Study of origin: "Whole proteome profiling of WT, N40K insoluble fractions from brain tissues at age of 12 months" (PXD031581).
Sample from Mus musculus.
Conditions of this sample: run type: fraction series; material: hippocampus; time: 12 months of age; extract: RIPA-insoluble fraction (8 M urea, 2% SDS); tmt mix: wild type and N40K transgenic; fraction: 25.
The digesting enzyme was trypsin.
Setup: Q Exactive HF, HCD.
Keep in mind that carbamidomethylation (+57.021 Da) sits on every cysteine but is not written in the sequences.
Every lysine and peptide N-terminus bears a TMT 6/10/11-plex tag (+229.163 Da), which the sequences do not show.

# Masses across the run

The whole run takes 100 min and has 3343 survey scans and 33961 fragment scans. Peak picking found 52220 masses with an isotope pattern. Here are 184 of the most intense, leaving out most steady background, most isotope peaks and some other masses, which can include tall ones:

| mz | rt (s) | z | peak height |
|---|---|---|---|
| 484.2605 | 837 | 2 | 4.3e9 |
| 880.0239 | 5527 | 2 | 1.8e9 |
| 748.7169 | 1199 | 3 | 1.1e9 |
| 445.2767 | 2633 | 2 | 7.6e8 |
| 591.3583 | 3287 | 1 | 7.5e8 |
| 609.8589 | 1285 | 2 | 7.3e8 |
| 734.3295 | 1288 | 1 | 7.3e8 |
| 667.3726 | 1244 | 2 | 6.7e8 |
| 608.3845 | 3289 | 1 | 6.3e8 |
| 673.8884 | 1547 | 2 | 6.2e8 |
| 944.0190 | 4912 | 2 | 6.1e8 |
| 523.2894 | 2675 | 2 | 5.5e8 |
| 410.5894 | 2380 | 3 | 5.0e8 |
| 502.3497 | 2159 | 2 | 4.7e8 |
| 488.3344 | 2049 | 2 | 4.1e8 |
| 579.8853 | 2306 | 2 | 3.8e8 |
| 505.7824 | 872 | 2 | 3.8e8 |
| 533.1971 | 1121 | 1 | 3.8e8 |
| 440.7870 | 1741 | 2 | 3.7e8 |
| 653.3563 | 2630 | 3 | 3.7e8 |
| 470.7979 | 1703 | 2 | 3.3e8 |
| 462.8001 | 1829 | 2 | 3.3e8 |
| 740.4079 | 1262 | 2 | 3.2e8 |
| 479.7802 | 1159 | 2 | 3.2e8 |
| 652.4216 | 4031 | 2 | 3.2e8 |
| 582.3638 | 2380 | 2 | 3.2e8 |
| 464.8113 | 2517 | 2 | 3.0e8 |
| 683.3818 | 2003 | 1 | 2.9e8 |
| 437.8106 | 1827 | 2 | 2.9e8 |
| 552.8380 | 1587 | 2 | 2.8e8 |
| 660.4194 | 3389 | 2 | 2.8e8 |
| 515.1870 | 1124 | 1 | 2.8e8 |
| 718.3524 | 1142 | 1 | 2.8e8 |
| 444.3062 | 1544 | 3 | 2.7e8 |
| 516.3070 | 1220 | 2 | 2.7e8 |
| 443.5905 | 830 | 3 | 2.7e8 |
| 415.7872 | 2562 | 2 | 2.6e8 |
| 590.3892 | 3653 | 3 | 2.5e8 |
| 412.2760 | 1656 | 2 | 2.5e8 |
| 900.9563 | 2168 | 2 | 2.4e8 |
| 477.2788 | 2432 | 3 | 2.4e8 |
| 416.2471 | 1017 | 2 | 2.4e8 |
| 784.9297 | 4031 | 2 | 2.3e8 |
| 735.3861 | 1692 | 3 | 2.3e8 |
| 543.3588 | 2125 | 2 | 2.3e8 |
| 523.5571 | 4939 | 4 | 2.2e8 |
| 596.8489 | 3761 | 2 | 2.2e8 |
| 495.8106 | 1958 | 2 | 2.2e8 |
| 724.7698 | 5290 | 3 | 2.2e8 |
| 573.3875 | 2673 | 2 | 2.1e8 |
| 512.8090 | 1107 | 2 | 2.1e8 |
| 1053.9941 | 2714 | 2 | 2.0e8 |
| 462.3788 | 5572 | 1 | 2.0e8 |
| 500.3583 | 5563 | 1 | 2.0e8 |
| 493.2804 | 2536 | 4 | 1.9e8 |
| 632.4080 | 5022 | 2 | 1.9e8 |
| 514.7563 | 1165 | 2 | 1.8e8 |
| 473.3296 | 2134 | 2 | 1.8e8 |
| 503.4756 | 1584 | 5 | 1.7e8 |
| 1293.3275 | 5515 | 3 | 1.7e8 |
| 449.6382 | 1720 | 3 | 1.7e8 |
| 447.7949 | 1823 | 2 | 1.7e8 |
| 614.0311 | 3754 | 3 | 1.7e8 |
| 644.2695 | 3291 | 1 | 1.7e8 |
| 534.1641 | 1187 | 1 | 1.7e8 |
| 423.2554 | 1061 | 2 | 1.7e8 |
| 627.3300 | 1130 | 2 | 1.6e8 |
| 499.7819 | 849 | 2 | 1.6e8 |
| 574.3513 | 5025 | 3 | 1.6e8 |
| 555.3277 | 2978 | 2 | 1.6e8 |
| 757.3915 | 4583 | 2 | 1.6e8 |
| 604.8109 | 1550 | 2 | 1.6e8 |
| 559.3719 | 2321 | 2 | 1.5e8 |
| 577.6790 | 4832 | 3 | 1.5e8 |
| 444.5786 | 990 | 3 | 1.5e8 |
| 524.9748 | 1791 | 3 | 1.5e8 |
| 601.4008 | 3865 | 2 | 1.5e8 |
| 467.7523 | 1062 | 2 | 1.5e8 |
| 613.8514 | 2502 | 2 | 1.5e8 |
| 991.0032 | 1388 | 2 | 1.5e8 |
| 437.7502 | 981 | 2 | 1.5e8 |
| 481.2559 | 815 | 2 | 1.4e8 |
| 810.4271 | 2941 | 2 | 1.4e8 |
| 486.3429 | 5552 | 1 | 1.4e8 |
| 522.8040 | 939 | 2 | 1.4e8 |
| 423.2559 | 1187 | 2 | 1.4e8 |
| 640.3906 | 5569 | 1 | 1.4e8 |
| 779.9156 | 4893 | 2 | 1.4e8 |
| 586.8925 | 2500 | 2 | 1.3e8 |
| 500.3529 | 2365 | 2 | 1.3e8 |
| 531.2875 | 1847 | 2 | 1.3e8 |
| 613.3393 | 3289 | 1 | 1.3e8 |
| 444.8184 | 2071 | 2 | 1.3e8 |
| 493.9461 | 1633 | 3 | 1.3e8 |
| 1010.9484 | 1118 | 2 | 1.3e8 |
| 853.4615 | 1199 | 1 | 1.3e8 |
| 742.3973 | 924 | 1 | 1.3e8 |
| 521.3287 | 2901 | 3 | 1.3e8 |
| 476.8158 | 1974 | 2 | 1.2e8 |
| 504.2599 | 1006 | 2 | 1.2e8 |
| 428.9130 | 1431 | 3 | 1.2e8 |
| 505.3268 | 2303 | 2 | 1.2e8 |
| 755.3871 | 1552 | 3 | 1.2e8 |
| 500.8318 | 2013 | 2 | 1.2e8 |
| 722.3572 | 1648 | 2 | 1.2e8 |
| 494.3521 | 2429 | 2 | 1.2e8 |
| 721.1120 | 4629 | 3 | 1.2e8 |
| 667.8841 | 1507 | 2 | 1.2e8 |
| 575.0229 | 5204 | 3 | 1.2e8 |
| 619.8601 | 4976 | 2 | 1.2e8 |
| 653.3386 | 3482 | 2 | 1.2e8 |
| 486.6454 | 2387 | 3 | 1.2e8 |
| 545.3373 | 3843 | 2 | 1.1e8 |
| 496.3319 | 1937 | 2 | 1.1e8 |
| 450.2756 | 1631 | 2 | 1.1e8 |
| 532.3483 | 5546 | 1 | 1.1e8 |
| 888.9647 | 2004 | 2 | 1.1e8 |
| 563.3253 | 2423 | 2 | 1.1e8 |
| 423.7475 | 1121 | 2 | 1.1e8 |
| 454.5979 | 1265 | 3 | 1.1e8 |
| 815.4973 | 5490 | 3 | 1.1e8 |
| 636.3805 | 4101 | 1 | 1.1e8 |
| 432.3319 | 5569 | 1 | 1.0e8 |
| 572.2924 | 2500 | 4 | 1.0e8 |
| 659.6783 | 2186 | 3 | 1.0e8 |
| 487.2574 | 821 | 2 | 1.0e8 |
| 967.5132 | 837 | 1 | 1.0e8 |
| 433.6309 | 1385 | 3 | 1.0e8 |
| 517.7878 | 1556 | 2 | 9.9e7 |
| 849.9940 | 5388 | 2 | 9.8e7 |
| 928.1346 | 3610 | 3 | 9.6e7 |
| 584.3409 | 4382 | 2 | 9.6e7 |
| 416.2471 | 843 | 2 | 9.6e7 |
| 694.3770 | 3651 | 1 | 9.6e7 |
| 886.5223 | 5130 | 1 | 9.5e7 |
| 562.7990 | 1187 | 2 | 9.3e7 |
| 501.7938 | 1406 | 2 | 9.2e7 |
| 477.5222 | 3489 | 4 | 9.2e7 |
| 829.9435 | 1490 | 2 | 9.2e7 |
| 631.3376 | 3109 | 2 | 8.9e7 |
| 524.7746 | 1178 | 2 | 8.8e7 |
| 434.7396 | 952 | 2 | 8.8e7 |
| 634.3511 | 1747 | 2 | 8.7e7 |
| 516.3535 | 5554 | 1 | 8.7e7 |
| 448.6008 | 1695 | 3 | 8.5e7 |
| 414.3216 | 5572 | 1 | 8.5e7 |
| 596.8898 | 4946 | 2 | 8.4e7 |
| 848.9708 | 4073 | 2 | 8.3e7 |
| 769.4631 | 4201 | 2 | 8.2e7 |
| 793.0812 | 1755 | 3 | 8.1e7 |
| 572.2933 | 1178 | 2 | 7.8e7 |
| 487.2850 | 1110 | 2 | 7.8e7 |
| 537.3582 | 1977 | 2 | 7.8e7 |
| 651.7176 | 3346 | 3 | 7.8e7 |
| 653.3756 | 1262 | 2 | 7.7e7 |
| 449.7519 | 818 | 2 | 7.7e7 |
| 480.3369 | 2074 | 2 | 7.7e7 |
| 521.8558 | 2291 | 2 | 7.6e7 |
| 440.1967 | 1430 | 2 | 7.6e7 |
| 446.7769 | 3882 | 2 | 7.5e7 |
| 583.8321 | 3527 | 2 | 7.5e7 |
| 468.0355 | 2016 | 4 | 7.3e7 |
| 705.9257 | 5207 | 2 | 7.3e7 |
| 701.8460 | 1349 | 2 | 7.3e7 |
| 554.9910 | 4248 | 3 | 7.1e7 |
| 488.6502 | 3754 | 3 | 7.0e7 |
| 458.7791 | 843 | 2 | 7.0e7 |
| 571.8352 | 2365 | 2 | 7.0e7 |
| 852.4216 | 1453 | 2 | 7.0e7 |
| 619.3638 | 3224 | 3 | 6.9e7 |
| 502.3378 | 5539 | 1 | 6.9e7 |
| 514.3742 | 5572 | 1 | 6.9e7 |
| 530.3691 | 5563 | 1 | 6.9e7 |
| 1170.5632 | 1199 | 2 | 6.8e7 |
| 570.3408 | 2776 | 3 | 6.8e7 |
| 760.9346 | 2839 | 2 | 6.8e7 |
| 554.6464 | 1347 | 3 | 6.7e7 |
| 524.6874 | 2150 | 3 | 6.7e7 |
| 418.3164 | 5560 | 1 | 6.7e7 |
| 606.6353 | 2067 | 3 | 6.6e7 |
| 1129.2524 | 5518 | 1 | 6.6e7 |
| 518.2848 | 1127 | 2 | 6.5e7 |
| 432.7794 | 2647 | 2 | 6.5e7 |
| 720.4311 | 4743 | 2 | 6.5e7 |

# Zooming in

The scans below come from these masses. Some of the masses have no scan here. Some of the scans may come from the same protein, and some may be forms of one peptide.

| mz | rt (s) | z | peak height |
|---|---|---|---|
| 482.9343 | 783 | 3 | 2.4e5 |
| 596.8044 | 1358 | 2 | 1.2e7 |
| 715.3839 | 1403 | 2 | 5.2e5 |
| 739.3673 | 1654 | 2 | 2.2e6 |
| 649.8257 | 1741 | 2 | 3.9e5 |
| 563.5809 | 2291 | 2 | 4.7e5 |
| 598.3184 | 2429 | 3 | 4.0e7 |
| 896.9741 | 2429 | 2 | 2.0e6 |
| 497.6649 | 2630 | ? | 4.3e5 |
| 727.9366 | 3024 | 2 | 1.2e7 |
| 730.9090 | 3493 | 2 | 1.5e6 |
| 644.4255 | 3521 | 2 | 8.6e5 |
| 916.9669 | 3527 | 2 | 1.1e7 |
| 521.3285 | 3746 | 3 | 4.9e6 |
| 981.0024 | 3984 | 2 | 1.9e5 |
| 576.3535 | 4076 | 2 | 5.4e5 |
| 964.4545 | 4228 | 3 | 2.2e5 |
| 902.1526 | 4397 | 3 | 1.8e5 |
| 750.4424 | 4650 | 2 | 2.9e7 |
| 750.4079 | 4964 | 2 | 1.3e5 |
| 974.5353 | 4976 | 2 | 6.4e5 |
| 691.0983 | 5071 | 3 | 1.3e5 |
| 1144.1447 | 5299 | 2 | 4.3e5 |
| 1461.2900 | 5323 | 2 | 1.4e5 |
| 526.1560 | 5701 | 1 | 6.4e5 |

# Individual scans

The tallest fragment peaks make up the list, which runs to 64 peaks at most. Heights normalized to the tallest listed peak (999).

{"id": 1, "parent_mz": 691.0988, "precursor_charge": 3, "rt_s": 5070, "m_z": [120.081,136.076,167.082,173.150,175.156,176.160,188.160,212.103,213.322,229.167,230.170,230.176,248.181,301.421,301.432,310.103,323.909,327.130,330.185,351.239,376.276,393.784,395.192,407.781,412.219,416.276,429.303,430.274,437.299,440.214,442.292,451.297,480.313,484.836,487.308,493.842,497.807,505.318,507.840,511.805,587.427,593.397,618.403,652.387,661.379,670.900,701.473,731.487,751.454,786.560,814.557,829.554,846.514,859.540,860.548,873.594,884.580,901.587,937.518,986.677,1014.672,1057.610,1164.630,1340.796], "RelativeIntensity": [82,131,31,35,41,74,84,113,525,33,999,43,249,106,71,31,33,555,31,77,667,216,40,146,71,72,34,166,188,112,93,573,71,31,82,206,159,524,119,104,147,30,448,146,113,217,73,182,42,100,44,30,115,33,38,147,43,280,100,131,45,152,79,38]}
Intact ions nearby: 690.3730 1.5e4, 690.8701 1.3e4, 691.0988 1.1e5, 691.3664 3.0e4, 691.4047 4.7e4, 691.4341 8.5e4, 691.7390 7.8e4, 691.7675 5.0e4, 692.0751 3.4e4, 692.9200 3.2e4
Peptide candidates:
1. KGGLSLPNDILEK (prob. 99%)
Source protein: A-kinase anchor protein 6 (Akap6, Q2VEB4)
Ions assigned: 230.170 = cleaved tag; 376.276 = y1; 451.297 = b5²⁺; 327.130 = int(PND); 505.318 = y2; 618.403 = y3; 901.587 = b5; 670.900 = b9²⁺; 731.487 = y4; 1057.610 = y7; 873.594 = a5; 587.427 = b1; 407.781 = b4²⁺; 986.677 = a6; 507.840 = b6²⁺; 846.514 = y5; 212.103 = int(PN); 440.214 = int(LPND); 786.560 = a4; 442.292 = b5-H2O²⁺; 487.308 = y2-H2O; 351.239 = b3²⁺; 701.473 = b3; 412.219 = int(SLPN); 1014.672 = b6; 814.557 = b4; 1340.796 = b9

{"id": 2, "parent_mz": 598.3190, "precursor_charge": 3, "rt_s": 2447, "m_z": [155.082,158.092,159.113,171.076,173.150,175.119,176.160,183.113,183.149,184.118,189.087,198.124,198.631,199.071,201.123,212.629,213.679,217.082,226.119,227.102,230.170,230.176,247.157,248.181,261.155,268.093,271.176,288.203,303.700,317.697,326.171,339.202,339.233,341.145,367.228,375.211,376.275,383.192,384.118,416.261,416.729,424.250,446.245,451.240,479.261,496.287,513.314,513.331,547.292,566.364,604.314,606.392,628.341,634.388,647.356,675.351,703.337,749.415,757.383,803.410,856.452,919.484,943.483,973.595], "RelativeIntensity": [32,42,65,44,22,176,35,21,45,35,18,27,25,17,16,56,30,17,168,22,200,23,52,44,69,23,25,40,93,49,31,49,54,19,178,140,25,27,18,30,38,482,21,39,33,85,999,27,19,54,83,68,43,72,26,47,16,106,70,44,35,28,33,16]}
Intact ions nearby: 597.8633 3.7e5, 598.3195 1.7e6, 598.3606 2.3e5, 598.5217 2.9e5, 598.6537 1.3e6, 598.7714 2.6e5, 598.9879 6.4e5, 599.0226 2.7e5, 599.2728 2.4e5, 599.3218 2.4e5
Peptide candidates:
1. HGPLDTSVEDPQLR (prob. 99%)
Source protein: Arf-GAP with GTPase, ANK repeat and PH domain-containing protein 2 (Agap2, Q3UHD9)
Ions assigned: 513.314 = y4; 424.250 = b2; 230.170 = cleaved tag; 367.228 = b1; 175.119 = y1; 226.119 = int(PQ); 375.211 = b5²⁺; 749.415 = b5; 496.287 = y4-NH3; 634.388 = b4; 757.383 = y6; 261.155 = b3²⁺; 606.392 = a4; 212.629 = b2²⁺; 339.233 = a1; 317.697 = b4²⁺; 339.202 = int(PQL); 171.076 = int(TS-H2O); 628.341 = y5; 158.092 = y1-NH3; 288.203 = y2; 416.729 = b6-H2O²⁺; 184.118 = b1²⁺; 856.452 = y7; 943.483 = y8; 155.082 = int(GP); 326.171 = int(PLD); 416.261 = y3; 919.484 = b7-H2O; 383.192 = int(GPLD); 198.124 = int(PQ-CO); 271.176 = y2-NH3; 341.145 = int(DPQ); 189.087 = int(TS); 217.082 = int(DT); 199.071 = int(DT-H2O)

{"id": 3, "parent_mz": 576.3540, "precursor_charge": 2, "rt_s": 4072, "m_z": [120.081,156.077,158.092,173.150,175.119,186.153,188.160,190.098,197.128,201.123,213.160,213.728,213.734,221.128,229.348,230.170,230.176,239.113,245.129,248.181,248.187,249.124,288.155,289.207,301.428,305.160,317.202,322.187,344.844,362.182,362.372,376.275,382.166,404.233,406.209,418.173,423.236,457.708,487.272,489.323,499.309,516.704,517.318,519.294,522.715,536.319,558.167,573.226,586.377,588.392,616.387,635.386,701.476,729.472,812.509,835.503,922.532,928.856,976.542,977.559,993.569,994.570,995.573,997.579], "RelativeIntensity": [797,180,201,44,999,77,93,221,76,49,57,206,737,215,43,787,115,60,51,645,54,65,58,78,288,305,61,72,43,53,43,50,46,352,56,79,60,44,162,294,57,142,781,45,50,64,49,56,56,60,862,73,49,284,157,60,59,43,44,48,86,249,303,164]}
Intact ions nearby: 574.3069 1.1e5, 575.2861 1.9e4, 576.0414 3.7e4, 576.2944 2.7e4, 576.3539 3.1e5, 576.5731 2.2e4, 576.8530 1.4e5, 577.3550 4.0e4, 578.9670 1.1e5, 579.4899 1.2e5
Peptide candidates:
1. SSIVLTFR (prob. 99%)
Source protein: Solute carrier family 25 member 44 (Slc25a44, Q8BGF9)
Ions assigned: 175.119 = y1; 616.387 = b4; 120.081 = F immonium; 230.170 = cleaved tag; 517.318 = b3; 404.233 = b2; 305.160 = y2-NH3; 489.323 = a3; 729.472 = b5; 221.128 = int(TF-CO); 158.092 = y1-NH3; 812.509 = b6-H2O; 289.207 = a1; 635.386 = y5; 322.187 = y2; 249.124 = int(TF); 536.319 = y4; 317.202 = b1; 423.236 = y3; 588.392 = a4; 835.503 = y7; 499.309 = b3-H2O; 213.160 = int(IV); 406.209 = y3-NH3; 201.123 = int(SI); 701.476 = a5; 519.294 = y4-NH3

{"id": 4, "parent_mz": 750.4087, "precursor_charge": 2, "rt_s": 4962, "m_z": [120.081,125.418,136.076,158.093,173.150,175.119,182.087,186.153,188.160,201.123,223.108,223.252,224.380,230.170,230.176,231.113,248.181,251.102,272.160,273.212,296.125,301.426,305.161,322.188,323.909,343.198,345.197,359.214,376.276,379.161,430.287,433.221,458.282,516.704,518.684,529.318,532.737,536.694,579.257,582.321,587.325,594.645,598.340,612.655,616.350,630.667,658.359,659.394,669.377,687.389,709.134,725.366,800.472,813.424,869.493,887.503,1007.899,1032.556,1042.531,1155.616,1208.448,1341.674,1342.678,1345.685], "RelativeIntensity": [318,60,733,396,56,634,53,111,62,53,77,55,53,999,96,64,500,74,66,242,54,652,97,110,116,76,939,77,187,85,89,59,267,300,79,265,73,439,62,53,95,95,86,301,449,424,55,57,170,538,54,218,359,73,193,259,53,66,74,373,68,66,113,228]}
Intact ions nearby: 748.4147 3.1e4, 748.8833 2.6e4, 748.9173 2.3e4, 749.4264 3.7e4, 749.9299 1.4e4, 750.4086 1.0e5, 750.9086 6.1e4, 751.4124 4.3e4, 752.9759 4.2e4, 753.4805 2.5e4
Peptide candidates:
1. DLASALSYQFR (prob. 99%)
Source protein: N-acetylneuraminate lyase (Npl, Q9DCJ9)
Ions assigned: 230.170 = cleaved tag; 345.197 = b1; 136.076 = Y immonium; 175.119 = y1; 687.389 = b5; 616.350 = b4; 158.093 = y1-NH3; 1155.616 = y10; 800.472 = b6; 120.081 = F immonium; 458.282 = b2; 529.318 = b3; 887.503 = b7; 869.493 = b7-H2O; 669.377 = b5-H2O; 322.188 = y2; 305.161 = y2-NH3; 430.287 = a2; 598.340 = b4-H2O; 379.161 = int(SYQ); 223.108 = int(SY-CO); 343.198 = int(LASA); 1042.531 = y9; 251.102 = int(SY); 813.424 = y6; 272.160 = int(LAS); 1032.556 = b8-H2O; 433.221 = y3-NH3; 659.394 = a5; 201.123 = int(LS)

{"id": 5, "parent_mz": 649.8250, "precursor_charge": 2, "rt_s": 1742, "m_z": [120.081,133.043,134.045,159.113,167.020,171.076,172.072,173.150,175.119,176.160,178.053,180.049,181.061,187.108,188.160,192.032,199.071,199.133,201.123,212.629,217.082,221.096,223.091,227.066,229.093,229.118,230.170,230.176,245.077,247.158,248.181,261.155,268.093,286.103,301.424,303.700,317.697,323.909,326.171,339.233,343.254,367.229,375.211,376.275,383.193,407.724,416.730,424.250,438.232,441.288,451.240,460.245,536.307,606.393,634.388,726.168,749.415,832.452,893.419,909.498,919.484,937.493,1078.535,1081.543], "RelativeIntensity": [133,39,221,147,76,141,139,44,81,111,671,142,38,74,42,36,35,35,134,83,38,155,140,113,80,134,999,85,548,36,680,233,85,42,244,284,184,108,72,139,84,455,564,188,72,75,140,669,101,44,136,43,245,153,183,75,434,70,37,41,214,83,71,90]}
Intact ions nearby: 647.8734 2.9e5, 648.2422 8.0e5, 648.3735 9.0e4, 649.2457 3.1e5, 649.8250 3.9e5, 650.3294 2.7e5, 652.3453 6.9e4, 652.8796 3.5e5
Against scan 2, this peptide measures about 494.30 Da lighter. Shared peaks include scan 2's b1, b2, b4, b5 and b5²⁺. Shifted by that mass: that scan's y5 to 134.045 (y1 here).
Peptide candidates:
1. HGPLDTSVED (prob. 99%)
Source protein: Arf-GAP with GTPase, ANK repeat and PH domain-containing protein 2 (Agap2, Q3UHD9)
Ions assigned: 230.170 = cleaved tag; 424.250 = b2; 375.211 = b5²⁺; 245.077 = y2-H2O; 367.229 = b1; 749.415 = b5; 134.045 = y1; 919.484 = b7-H2O; 634.388 = b4; 606.393 = a4; 416.730 = b6-H2O²⁺; 339.233 = a1; 937.493 = b7; 383.193 = int(GPLD); 326.171 = int(PLD); 832.452 = b6-H2O; 460.245 = b7-H2O²⁺; 909.498 = a7

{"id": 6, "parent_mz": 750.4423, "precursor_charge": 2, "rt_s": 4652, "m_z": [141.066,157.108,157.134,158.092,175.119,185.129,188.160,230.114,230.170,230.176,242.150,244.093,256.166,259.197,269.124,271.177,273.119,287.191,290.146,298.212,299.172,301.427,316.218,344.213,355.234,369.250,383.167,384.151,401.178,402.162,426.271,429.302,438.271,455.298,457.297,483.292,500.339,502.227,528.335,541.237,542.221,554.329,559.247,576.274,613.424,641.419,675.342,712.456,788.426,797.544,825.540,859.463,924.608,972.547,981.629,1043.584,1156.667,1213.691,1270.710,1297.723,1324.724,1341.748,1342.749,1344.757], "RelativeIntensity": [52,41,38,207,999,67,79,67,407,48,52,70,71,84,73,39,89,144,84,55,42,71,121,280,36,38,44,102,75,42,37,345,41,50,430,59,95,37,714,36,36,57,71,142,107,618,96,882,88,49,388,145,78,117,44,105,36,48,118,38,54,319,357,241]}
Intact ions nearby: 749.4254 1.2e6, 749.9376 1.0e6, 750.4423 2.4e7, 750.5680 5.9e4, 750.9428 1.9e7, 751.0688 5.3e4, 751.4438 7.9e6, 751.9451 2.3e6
Peptide candidates:
1. GGLALALVGTQDR (prob. 99%)
Source protein: Arf-GAP with GTPase, ANK repeat and PH domain-containing protein 2 (Agap2, Q3UHD9)
Ions assigned: 175.119 = y1; 712.456 = b6; 528.335 = b4; 641.419 = b5; 457.297 = b3; 230.170 = cleaved tag; 825.540 = b7; 429.302 = a3; 344.213 = b2; 158.092 = y1-NH3; 859.463 = y8; 287.191 = b1; 576.274 = y5; 316.218 = a2; 972.547 = y9; 613.424 = a5; 1043.584 = y10; 675.342 = y6; 500.339 = a4; 273.119 = y2-NH3; 788.426 = y7; 259.197 = a1; 290.146 = y2; 924.608 = b8; 401.178 = y3-NH3; 256.166 = int(ALA); 559.247 = y5-NH3; 244.093 = int(QD); 185.129 = int(LA); 230.114 = int(TQ); 298.212 = int(LAL); 242.150 = int(GLA); 797.544 = a7; 1213.691 = y12; 981.629 = b9; 402.162 = int(GTQD); 157.108 = y1-H2O; 369.250 = int(LALA); 157.134 = int(LA-CO); 502.227 = y4-NH3; 1156.667 = y11; 355.234 = int(GLAL)

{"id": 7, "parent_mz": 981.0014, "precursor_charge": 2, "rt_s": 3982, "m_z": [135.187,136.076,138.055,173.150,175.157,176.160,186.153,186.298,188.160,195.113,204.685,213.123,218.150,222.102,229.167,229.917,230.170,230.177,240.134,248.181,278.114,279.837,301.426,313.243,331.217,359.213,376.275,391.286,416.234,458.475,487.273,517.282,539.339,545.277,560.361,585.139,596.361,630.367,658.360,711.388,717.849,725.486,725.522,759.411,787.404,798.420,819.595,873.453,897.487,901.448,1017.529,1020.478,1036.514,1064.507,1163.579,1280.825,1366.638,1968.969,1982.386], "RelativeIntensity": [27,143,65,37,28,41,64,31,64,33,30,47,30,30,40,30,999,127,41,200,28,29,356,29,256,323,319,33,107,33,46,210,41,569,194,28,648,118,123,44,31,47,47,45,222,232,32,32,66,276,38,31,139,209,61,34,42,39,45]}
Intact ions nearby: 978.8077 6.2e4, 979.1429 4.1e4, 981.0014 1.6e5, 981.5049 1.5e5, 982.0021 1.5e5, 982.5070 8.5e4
Peptide candidates:
1. Q[Deamidated]GELENYVSDGYK (prob. 99%)
Source protein: BAR/IMD domain-containing adapter protein 2 (Baiap2, Q8BKX1)
Ions assigned: 230.170 = cleaved tag; 596.361 = y3; 545.277 = b3; 359.213 = b1; 376.275 = y1; 901.448 = b6; 331.217 = a1; 798.420 = y5; 787.404 = b5; 517.282 = a3; 1064.507 = b7; 136.076 = Y immonium; 1036.514 = a7; 658.360 = b4; 630.367 = a4; 416.234 = b2; 897.487 = y6; 1163.579 = b8; 759.411 = a5; 711.388 = y4; 539.339 = y2; 873.453 = a6; 278.114 = int(NY)

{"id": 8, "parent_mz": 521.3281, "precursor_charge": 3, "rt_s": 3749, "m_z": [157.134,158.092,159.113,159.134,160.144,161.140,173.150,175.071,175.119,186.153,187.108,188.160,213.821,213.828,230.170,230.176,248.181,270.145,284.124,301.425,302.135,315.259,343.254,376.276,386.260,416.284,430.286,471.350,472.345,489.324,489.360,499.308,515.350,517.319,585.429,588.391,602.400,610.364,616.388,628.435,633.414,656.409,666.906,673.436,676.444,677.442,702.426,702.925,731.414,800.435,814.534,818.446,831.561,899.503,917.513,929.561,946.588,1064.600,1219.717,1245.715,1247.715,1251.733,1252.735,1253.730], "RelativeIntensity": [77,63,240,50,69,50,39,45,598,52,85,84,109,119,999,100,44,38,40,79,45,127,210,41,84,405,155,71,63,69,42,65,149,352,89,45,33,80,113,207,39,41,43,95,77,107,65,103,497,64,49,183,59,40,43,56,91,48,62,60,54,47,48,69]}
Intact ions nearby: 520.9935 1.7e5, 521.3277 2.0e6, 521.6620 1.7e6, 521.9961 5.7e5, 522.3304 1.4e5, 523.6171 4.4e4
Peptide candidates:
1. LSSVDSVLKR (prob. 99%)
Source protein: Nck-associated protein 1 (Nckap1, P28660)
Ions assigned: 230.170 = cleaved tag; 175.119 = y1; 731.414 = b5; 416.284 = y5²⁺; 517.319 = b3; 159.113 = int(SV-CO); 343.254 = b1; 628.435 = y3-NH3; 818.446 = b6; 430.286 = b2; 515.350 = y2-NH3; 315.259 = a1; 616.388 = b4; 946.588 = y6; 187.108 = int(SV); 610.364 = y9²⁺; 471.350 = int(LK); 489.324 = a3; 499.308 = b3-H2O; 800.435 = b6-H2O; 158.092 = y1-NH3; 1219.717 = y9; 831.561 = y5; 929.561 = y6-NH3; 814.534 = y5-NH3; 302.135 = int(SVD); 175.071 = int(SS); 588.391 = a4; 917.513 = b7; 899.503 = b7-H2O; 284.124 = int(SVD-H2O)

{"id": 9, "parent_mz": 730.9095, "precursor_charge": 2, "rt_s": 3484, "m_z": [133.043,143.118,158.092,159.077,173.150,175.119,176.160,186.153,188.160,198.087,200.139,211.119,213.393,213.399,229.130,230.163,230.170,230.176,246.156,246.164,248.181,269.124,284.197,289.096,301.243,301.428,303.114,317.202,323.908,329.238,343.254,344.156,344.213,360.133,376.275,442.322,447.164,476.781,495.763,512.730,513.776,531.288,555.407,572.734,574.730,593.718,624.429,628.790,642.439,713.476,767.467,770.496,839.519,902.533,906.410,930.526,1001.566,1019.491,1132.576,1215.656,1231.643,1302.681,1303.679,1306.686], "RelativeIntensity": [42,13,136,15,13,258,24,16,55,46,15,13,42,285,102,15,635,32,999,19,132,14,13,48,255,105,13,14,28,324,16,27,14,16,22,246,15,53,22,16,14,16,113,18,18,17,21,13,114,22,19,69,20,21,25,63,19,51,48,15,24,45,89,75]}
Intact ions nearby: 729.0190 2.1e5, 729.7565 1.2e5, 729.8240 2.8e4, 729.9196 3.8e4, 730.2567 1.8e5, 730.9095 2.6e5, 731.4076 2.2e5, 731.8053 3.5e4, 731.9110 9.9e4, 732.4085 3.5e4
Peptide candidates:
1. VLLSAGCAVDAR (prob. 99%)
Source protein: E3 ubiquitin-protein ligase MIB2 (Mib2, Q8R516)
Ions assigned: 246.156 = y2; 230.170 = cleaved tag; 329.238 = b1; 175.119 = y1; 301.243 = a1; 442.322 = b2; 158.092 = y1-NH3; 642.439 = b4; 555.407 = b3; 229.130 = y2-NH3; 770.496 = b6; 930.526 = b7; 1019.491 = y10; 289.096 = int(AGC); 1132.576 = y11; 133.043 = C(cam) immonium; 344.156 = y3-NH3; 906.410 = y9; 713.476 = b5; 902.533 = a7; 624.429 = b4-H2O; 1001.566 = b8; 531.288 = y5; 360.133 = int(AGCA); 159.077 = int(SA); 1215.656 = b10

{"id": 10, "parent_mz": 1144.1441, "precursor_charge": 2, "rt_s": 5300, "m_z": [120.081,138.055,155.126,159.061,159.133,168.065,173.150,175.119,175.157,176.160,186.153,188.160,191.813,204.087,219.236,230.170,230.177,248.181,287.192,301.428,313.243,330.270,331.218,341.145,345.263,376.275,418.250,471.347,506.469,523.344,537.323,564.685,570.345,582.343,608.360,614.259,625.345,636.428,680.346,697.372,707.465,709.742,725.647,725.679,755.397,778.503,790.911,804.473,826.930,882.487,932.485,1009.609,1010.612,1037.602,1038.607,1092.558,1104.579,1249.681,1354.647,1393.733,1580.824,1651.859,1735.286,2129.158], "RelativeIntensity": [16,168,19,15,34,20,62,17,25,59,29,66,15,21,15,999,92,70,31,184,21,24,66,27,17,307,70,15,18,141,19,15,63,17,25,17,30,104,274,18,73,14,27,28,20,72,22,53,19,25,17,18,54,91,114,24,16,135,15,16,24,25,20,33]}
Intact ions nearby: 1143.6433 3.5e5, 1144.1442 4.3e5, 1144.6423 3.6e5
Peptide candidates:
1. TSFDKPDQ[Deamidated]MAALFK (prob. 80%)
2. TSFDKPDQMAALFK isolated at M+1 (prob. 10%)
Source protein: Nck-associated protein 1 (Nckap1, P28660)
Ions assigned for the leading candidate: 230.170 = cleaved tag; 376.275 = y1; 680.346 = b4; 523.344 = y2; 1249.681 = b7; 1038.607 = b5 iso1; 636.428 = y3; 1037.602 = b5; 707.465 = y4; 778.503 = y5; 418.250 = b2; 331.218 = b1; 570.345 = int(DKP); 804.473 = y10²⁺; 625.345 = b7²⁺; 790.911 = b10²⁺; 537.323 = a3; 1009.609 = a5; 120.081 = F immonium

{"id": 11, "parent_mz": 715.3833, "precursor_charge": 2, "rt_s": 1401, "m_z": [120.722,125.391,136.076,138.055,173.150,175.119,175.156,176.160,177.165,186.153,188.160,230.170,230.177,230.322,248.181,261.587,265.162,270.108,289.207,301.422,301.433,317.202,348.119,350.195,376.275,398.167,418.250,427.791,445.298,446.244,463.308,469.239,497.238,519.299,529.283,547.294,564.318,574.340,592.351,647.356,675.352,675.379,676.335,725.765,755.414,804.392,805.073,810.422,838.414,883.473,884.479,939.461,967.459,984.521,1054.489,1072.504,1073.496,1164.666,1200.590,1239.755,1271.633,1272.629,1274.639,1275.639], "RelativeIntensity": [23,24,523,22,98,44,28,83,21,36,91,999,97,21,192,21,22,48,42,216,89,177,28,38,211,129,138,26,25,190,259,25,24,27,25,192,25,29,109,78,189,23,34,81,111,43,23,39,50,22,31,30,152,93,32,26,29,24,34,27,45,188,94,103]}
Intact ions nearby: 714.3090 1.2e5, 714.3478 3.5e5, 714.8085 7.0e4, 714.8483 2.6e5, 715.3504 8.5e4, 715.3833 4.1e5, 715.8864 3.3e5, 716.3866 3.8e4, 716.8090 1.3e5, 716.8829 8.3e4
Peptide candidates:
1. SETEQYSK (prob. 99%)
Source protein: Centrosomal protein of 95 kDa (Cep95, Q8BVV7)
Ions assigned: 230.170 = cleaved tag; 136.076 = Y immonium; 463.308 = y2; 376.275 = y1; 547.294 = b3; 446.244 = b2; 317.202 = b1; 967.459 = b6; 418.250 = a2; 984.521 = y6; 804.392 = b5; 289.207 = a1; 676.335 = b4; 1054.489 = b7; 939.461 = a6; 519.299 = a3; 445.298 = y2-H2O; 529.283 = b3-H2O; 883.473 = y5

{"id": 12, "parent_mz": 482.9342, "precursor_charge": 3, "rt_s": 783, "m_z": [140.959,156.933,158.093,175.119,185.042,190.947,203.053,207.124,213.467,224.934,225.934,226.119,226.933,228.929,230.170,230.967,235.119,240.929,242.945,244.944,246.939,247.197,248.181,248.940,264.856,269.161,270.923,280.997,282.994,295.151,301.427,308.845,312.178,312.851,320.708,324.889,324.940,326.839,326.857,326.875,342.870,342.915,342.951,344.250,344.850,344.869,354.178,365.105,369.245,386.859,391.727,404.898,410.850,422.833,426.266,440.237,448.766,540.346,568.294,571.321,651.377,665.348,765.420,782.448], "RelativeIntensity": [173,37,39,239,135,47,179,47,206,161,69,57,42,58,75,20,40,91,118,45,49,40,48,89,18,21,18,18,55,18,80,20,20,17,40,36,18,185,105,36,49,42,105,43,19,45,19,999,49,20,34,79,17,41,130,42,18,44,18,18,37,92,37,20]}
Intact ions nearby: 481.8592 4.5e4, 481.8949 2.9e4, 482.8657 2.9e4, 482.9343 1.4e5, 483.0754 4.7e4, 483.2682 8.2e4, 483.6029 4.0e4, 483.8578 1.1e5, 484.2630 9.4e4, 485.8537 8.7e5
Peptide candidates:
1. RGPQNPQQHR (prob. 99%)
Source protein: Transmembrane protein 94 (Tmem94, Q7TSH8)
Ions assigned: 175.119 = y1; 426.266 = b2-NH3; 665.348 = y5; 230.170 = cleaved tag; 540.346 = b3; 440.237 = y3; 158.093 = y1-NH3; 651.377 = b4-NH3; 765.420 = b5-NH3; 391.727 = b5²⁺; 782.448 = b5; 312.178 = y2; 295.151 = y2-NH3; 568.294 = y4

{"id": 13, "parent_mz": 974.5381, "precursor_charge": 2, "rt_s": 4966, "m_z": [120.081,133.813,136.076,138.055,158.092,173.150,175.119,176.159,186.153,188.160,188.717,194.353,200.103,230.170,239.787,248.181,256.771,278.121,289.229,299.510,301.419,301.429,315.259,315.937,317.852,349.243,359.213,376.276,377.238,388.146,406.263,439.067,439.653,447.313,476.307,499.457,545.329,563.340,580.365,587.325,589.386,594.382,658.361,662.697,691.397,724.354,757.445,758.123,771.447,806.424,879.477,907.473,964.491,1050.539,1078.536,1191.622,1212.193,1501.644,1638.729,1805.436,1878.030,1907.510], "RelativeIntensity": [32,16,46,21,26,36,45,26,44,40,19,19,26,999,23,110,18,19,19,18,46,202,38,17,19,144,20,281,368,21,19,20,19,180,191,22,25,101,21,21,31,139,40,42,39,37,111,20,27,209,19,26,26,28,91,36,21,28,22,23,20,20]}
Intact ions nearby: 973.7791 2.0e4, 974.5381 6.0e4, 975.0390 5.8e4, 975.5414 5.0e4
Peptide candidates:
1. FVSQDTGNLYFAK (prob. 99%)
Source protein: Contactin-6 (Cntn6, Q9JMB8)
Ions assigned: 230.170 = cleaved tag; 377.238 = b1; 376.276 = y1; 806.424 = b5; 476.307 = b2; 447.313 = y2; 349.243 = a1; 594.382 = y3; 757.445 = y4; 563.340 = b3; 1078.536 = b8; 136.076 = Y immonium; 691.397 = b4; 1191.622 = b9; 120.081 = F immonium; 1050.539 = a8; 964.491 = b7; 907.473 = b6; 545.329 = b3-H2O; 388.146 = int(DTGN); 879.477 = a6

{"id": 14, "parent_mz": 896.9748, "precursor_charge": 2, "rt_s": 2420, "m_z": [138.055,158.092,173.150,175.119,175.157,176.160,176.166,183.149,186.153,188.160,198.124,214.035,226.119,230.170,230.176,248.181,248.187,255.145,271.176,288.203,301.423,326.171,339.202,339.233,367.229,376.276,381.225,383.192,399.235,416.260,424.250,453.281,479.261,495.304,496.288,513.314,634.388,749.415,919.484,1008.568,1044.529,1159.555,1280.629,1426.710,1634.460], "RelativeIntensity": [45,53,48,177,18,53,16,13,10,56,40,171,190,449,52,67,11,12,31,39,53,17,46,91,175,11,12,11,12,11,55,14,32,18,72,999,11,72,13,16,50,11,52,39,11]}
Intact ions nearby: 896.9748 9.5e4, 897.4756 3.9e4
The same neutral mass as scan 2, at another charge and at about the same time. The peaks in common include that scan's b1, b2, b4, b5, y1, y2, y3 and y4.
Peptide candidates:
1. HGPLDTSVEDPQLR (prob. 99%)
Source protein: Arf-GAP with GTPase, ANK repeat and PH domain-containing protein 2 (Agap2, Q3UHD9)
Ions assigned: 513.314 = y4; 230.170 = cleaved tag; 226.119 = int(PQ); 175.119 = y1; 367.229 = b1; 339.233 = a1; 749.415 = b5; 496.288 = y4-NH3; 424.250 = b2; 158.092 = y1-NH3; 1280.629 = b10; 1044.529 = y9; 339.202 = int(PQL); 198.124 = int(PQ-CO); 1426.710 = y13; 288.203 = y2; 271.176 = y2-NH3; 495.304 = y4-H2O; 326.171 = int(PLD); 919.484 = b7-H2O; 399.235 = y3-NH3; 634.388 = b4; 416.260 = y3; 383.192 = int(GPLD); 1159.555 = y10

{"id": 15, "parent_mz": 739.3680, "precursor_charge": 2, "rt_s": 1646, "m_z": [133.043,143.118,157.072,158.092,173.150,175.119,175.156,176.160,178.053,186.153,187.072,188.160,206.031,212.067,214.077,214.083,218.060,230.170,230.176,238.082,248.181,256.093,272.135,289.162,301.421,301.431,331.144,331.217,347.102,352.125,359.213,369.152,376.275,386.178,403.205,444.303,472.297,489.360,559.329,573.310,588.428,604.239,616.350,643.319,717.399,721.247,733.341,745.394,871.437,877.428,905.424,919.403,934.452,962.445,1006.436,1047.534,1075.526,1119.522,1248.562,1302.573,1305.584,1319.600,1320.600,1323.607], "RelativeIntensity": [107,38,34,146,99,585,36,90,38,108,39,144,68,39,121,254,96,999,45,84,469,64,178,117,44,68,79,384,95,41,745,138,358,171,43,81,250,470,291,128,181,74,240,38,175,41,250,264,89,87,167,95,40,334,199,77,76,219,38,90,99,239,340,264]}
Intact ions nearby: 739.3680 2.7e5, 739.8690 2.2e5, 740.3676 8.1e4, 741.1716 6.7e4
Peptide candidates:
1. ELSGECGLNNR (prob. 99%)
Source protein: Tuberin (Tsc2, Q61037)
Ions assigned: 230.170 = cleaved tag; 359.213 = b1; 175.119 = y1; 331.217 = a1; 962.445 = b7; 559.329 = b3; 745.394 = b5; 733.341 = y6; 472.297 = b2; 616.350 = b4; 1119.522 = y10; 1006.436 = y9; 272.135 = y2-NH3; 717.399 = a5; 386.178 = y3-NH3; 905.424 = b6; 158.092 = y1-NH3; 573.310 = y5; 289.162 = y2; 133.043 = C(cam) immonium; 218.060 = int(CG); 919.403 = y8; 347.102 = int(GEC); 877.428 = a6; 444.303 = a2; 331.144 = int(CGL); 1047.534 = a8; 1075.526 = b8; 403.205 = y3; 934.452 = a7; 187.072 = int(GE)

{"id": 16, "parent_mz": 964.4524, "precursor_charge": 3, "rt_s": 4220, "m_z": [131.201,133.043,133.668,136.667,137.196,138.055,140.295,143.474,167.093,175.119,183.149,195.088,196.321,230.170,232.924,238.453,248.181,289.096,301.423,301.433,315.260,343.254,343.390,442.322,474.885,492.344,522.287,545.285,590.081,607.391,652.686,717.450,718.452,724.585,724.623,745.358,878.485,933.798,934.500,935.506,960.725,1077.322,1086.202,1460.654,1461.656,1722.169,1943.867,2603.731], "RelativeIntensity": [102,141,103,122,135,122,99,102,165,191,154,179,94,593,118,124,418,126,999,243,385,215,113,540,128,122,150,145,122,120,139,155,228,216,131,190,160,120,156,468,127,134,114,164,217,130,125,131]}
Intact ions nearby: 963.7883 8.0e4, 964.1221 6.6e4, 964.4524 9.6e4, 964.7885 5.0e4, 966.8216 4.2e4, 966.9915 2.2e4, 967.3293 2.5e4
Peptide candidates:
1. LVFQCGHGACAPCGAALN[Deamidated]ACPICR isolated at M+1 (prob. 55%)
2. LVFQCGHGACAPCGAALNACPICR isolated at M+2 (prob. 30%)
Source protein: E3 ubiquitin-protein ligase MIB2 (Mib2, Q8R516)
Ions assigned for the leading candidate: 230.170 = cleaved tag; 442.322 = b2; 935.506 = b6 iso1; 315.260 = a1; 718.452 = b4 iso1; 1461.656 = y13 iso1; 343.254 = b1; 175.119 = y1; 1460.654 = y13; 934.500 = b6; 717.450 = b4; 545.285 = y4; 133.043 = C(cam) immonium; 289.096 = int(GAC)

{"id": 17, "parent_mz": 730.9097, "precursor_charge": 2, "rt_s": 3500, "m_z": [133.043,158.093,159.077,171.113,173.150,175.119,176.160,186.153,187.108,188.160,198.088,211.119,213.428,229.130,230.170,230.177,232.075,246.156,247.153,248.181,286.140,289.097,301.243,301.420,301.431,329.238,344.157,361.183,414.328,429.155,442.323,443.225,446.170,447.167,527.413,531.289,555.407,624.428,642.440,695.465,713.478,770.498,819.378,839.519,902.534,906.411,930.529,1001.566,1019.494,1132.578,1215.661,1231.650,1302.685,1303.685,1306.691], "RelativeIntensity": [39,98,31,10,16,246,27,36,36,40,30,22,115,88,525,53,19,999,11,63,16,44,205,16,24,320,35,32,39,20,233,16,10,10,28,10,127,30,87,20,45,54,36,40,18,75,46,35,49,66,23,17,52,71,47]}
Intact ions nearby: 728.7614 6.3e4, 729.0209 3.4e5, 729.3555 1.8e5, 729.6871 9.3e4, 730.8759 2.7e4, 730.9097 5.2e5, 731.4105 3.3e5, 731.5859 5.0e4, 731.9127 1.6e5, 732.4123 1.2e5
The same precursor as scan 9 and at about the same time. Shared peaks include that scan's b8, b10, y1, y2, y5, y9, y10 and y11.
Peptide candidates:
1. VLLSAGCAVDAR (prob. 99%)
Source protein: E3 ubiquitin-protein ligase MIB2 (Mib2, Q8R516)
Ions assigned: 246.156 = y2; 230.170 = cleaved tag; 329.238 = b1; 175.119 = y1; 442.323 = b2; 301.243 = a1; 555.407 = b3; 158.093 = y1-NH3; 229.130 = y2-NH3; 642.440 = b4; 906.411 = y9; 1132.578 = y11; 770.498 = b6; 1019.494 = y10; 930.529 = b7; 713.478 = b5; 289.097 = int(AGC); 133.043 = C(cam) immonium; 414.328 = a2; 819.378 = y8; 344.157 = y3-NH3; 1001.566 = b8; 361.183 = y3; 159.077 = int(SA); 624.428 = b4-H2O; 527.413 = a3; 1215.661 = b10; 695.465 = b5-H2O; 232.075 = int(CA); 902.534 = a7; 443.225 = y4-NH3; 286.140 = int(AVD); 171.113 = int(AV); 446.170 = int(CAVD); 531.289 = y5

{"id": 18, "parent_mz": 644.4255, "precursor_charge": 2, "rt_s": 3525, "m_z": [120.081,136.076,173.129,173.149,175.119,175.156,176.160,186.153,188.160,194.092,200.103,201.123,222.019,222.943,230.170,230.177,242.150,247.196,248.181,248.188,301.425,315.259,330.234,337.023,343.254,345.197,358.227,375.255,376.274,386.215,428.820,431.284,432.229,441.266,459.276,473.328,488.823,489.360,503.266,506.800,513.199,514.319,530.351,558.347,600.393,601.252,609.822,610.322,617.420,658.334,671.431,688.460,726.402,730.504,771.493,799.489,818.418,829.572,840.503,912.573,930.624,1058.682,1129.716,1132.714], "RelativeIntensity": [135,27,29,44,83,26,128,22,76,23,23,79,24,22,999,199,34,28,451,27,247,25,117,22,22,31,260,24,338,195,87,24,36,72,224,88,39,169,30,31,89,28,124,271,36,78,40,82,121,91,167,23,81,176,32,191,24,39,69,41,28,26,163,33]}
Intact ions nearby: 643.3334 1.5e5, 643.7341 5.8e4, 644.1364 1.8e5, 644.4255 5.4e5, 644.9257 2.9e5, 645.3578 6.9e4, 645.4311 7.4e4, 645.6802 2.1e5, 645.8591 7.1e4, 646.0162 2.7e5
Peptide candidates:
1. QTVLQLK (prob. 99%)
Source protein: Collagen and calcium-binding EGF domain-containing protein 1 (Ccbe1, Q3MI99)
Ions assigned: 230.170 = cleaved tag; 376.274 = y1; 558.347 = b3; 358.227 = b1; 459.276 = b2; 799.489 = b5; 730.504 = y4; 489.360 = y2; 671.431 = b4; 530.351 = a3; 617.420 = y3; 330.234 = a1; 441.266 = b2-H2O; 912.573 = b6; 829.572 = y5; 600.393 = y3-NH3; 771.493 = a5; 930.624 = y6; 431.284 = a2

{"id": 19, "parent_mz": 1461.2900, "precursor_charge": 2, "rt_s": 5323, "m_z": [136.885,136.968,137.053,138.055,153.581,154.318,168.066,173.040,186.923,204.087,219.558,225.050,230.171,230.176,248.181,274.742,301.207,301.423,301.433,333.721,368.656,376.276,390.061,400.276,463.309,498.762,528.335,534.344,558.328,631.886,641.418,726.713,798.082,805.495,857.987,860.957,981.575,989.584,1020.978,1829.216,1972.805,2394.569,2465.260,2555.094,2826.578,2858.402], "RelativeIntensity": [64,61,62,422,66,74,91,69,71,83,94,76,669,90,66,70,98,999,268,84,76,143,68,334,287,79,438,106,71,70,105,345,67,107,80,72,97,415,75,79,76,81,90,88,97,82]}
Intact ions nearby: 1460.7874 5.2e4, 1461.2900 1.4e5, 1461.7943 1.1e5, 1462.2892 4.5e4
Peptide candidates:
1. AVQLMQQM[Oxidation]ANSNGSILPSALSASK isolated at M+1 (prob. 55%)
2. AVQLM[Oxidation]QQMANSNGSILPSALSASK isolated at M+1 (prob. 30%)
Source protein: BAR/IMD domain-containing adapter protein 2 (Baiap2, Q8BKX1)
Ions assigned for the leading candidate: 230.171 = cleaved tag; 528.335 = b3; 989.584 = y8; 400.276 = b2; 463.309 = y2; 376.276 = y1; 805.495 = y6; 534.344 = y3; 641.418 = b4; 301.207 = b1

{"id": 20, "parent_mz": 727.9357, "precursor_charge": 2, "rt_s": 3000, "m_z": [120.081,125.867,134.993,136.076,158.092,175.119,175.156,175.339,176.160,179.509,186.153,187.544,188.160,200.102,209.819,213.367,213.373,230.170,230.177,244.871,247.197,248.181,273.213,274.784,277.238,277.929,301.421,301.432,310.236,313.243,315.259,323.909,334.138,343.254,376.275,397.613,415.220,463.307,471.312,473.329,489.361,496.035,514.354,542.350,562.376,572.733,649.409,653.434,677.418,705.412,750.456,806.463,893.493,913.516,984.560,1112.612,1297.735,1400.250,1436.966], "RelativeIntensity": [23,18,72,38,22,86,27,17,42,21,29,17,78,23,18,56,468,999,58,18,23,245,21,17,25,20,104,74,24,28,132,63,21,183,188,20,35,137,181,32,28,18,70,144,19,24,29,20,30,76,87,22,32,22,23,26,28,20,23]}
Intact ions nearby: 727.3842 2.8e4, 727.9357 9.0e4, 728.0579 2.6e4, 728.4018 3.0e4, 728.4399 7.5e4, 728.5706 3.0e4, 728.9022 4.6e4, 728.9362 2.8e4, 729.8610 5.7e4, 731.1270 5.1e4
Peptide candidates:
1. LQAYTSVSK (prob. 99%)
Source protein: Nck-associated protein 1 (Nckap1, P28660) (or a close relative)
Ions assigned: 230.170 = cleaved tag; 376.275 = y1; 343.254 = b1; 471.312 = b2; 542.350 = b3; 463.307 = y2; 315.259 = a1; 750.456 = y5; 705.412 = b4; 514.354 = a3; 136.076 = Y immonium; 893.493 = b6; 677.418 = a4; 649.409 = y4; 1112.612 = y8; 984.560 = y7; 913.516 = y6; 806.463 = b5; 562.376 = y3

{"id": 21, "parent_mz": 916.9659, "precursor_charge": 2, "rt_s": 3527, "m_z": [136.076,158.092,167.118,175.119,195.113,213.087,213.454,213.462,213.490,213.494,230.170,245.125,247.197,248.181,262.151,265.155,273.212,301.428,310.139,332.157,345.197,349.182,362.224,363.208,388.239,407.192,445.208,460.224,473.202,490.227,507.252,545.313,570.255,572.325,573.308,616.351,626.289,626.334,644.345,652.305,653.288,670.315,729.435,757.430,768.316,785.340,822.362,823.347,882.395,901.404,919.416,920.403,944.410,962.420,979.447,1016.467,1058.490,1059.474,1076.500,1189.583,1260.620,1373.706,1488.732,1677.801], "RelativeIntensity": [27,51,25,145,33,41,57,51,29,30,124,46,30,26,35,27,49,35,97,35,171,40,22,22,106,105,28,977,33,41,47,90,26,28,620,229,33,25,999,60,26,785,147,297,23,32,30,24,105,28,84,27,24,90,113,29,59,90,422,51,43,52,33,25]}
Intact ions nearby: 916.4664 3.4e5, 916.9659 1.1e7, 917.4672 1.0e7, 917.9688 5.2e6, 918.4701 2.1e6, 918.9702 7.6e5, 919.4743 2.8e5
Peptide candidates:
1. DDLALPPPDYGTSSR (prob. 99%)
Source protein: BAR/IMD domain-containing adapter protein 2 (Baiap2, Q8BKX1)
Ions assigned: 644.345 = b4; 460.224 = b2; 670.315 = y6; 573.308 = b3; 1076.500 = y10; 757.430 = b5; 616.351 = a4; 345.197 = b1; 729.435 = a5; 175.119 = y1; 230.170 = cleaved tag; 979.447 = y9; 407.192 = int(PPPD); 882.395 = y8; 310.139 = int(PPD); 962.420 = y9-NH3; 545.313 = a3; 1059.474 = y10-NH3; 652.305 = y6-H2O; 1058.490 = y10-H2O; 1373.706 = y13; 158.092 = y1-NH3; 1189.583 = y11; 507.252 = y5; 245.125 = y2-NH3; 1260.620 = y12; 213.087 = int(PD); 490.227 = y9²⁺; 349.182 = y3; 332.157 = y3-NH3; 262.151 = y2; 1488.732 = y14; 195.113 = int(PP); 473.202 = int(PPDY); 785.340 = y7; 136.076 = Y immonium; 653.288 = y6-NH3; 570.255 = int(PPPDY); 167.118 = int(PP-CO); 626.334 = b4-H2O; 768.316 = y7-NH3

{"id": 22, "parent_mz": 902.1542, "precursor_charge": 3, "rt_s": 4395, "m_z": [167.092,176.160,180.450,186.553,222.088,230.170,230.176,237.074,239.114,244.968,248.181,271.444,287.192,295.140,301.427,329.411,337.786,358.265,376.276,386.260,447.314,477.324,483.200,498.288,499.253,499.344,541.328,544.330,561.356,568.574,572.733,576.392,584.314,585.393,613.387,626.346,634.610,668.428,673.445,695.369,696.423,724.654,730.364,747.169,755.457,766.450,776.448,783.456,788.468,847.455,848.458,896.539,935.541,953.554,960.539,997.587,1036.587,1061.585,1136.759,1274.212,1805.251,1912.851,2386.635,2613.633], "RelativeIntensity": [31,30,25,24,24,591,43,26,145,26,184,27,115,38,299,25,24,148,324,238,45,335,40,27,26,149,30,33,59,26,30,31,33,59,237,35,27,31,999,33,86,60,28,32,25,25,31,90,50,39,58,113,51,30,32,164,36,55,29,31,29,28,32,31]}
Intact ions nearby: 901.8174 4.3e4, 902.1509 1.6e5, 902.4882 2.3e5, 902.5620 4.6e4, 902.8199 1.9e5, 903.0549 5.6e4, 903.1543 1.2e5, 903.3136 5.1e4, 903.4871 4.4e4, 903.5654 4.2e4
Peptide candidates:
1. GVLNM[Oxidation]SLTPSQGTHTFDPVTK (prob. 99%)
Source protein: AP-3 complex subunit mu-2 (Ap3m2, Q8R2R9)
Ions assigned: 673.445 = y4; 230.170 = cleaved tag; 477.324 = y2; 376.276 = y1; 386.260 = b2; 613.387 = b4; 997.587 = b8-CH4SO; 499.344 = b3; 358.265 = a2; 239.114 = int(TH); 287.192 = b1; 896.539 = b7-CH4SO; 783.456 = b6-CH4SO; 696.423 = b5-CH4SO; 585.393 = a4; 1061.585 = b8; 935.541 = y6; 788.468 = y5; 847.455 = b6; 1036.587 = y7; 960.539 = b7; 576.392 = y3

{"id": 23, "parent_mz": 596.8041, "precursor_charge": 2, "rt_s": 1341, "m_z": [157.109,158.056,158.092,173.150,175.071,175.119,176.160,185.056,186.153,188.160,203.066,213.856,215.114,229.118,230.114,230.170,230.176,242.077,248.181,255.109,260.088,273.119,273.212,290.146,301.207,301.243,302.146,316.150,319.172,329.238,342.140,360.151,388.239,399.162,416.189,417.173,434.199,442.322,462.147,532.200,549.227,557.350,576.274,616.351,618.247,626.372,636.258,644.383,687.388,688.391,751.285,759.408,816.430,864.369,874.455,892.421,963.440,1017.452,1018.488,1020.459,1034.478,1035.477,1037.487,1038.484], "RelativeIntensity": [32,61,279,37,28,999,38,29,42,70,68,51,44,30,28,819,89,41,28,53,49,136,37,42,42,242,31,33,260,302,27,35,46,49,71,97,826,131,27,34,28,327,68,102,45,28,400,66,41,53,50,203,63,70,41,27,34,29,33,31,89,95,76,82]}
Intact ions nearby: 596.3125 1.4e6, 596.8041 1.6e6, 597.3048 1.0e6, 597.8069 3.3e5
Peptide candidates:
1. VLDSDGSDR (prob. 99%)
Source protein: BAR/IMD domain-containing adapter protein 2 (Baiap2, Q8BKX1)
Ions assigned: 175.119 = y1; 434.199 = y4; 230.170 = cleaved tag; 636.258 = y6; 557.350 = b3; 329.238 = b1; 158.092 = y1-NH3; 301.243 = a1; 759.408 = b5; 273.119 = y2-NH3; 442.322 = b2; 417.173 = y4-NH3; 416.189 = y4-H2O; 864.369 = y8; 203.066 = int(DS); 644.383 = b4; 816.430 = b6; 751.285 = y7; 260.088 = int(SDG); 618.247 = y6-H2O; 290.146 = y2; 242.077 = int(SDG-H2O); 360.151 = y3-NH3; 532.200 = y5-NH3; 316.150 = int(LDS); 1018.488 = b8; 157.109 = y1-H2O; 229.118 = int(LD); 185.056 = int(DS-H2O); 549.227 = y5; 626.372 = b4-H2O; 175.071 = int(DS-CO)
Probably co-isolated: ASLDAADSGR, 2+, precursor 596.31. Ions: 319.172 = y3; 388.239 = b2; 576.274 = y6; 616.351 = b4; 687.388 = b5

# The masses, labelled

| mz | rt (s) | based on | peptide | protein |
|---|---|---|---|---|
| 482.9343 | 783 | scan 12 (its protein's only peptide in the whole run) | RGPQNPQQHR | Tmem94 (rests on one peptide) |
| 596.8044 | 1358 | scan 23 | VLDSDGSDR | Baiap2 |
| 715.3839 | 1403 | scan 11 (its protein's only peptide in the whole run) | SETEQYSK | Cep95 (rests on one peptide) |
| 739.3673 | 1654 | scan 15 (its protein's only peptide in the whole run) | ELSGECGLNNR | Tsc2 (rests on one peptide) |
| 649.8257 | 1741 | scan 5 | HGPLDTSVED | Agap2 |
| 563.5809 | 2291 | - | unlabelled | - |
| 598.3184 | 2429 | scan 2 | HGPLDTSVEDPQLR | Agap2 |
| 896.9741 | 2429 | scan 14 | HGPLDTSVEDPQLR | Agap2 |
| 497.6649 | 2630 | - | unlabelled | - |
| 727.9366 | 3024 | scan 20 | LQAYTSVSK | Nckap1 (or a close relative) |
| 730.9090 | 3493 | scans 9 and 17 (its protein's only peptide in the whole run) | VLLSAGCAVDAR | Mib2 (rests on one peptide) |
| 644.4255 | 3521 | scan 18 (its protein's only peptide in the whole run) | QTVLQLK | Ccbe1 (rests on one peptide) |
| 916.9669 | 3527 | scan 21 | DDLALPPPDYGTSSR | Baiap2 |
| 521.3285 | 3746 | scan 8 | LSSVDSVLKR | Nckap1 |
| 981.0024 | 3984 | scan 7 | Q[Deamidated]GELENYVSDGYK | Baiap2 |
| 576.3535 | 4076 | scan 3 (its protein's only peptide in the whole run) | SSIVLTFR | Slc25a44 (rests on one peptide) |
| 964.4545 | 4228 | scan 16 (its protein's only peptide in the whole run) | LVFQCGHGACAPCGAALN[Deamidated]ACPICR isolated at M+1 (uncertain) | Mib2 (rests on one peptide) |
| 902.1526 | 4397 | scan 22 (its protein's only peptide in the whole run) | GVLNM[Oxidation]SLTPSQGTHTFDPVTK | Ap3m2 (rests on one peptide) |
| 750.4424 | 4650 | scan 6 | GGLALALVGTQDR | Agap2 |
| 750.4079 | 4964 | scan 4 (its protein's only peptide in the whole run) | DLASALSYQFR | Npl (rests on one peptide) |
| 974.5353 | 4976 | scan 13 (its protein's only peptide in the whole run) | FVSQDTGNLYFAK | Cntn6 (rests on one peptide) |
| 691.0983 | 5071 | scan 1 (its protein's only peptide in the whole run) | KGGLSLPNDILEK | Akap6 (rests on one peptide) |
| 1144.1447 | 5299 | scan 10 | TSFDKPDQ[Deamidated]MAALFK (uncertain) | Nckap1 |
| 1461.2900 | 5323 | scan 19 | AVQLMQQM[Oxidation]ANSNGSILPSALSASK isolated at M+1 (site uncertain) | Baiap2 |
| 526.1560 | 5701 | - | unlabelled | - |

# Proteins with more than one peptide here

- Scans 2, 5, 6 and 14: 3 peptides of Arf-GAP with GTPase, ANK repeat and PH domain-containing protein 2 (Agap2, Q3UHD9). These scans cover residues 500-512 and 1073-1086 of its 1186 residues.
- Scans 7, 19, 21 and 23: 4 peptides of BAR/IMD domain-containing adapter protein 2 (Baiap2, Q8BKX1). These scans cover residues 172-184, 240-263, 435-443 and 463-477 of its 535 residues.
- Scans 8, 10 and 20: 3 peptides of Nck-associated protein 1 (Nckap1, P28660). These scans cover residues 493-501, 882-895 and 897-906 of its 1128 residues. 1 of the peptides could also come from a close relative.
- Scans 9, 16 and 17: 2 peptides of E3 ubiquitin-protein ligase MIB2 (Mib2, Q8R516). These scans cover residues 532-543 and 939-962 of its 973 residues.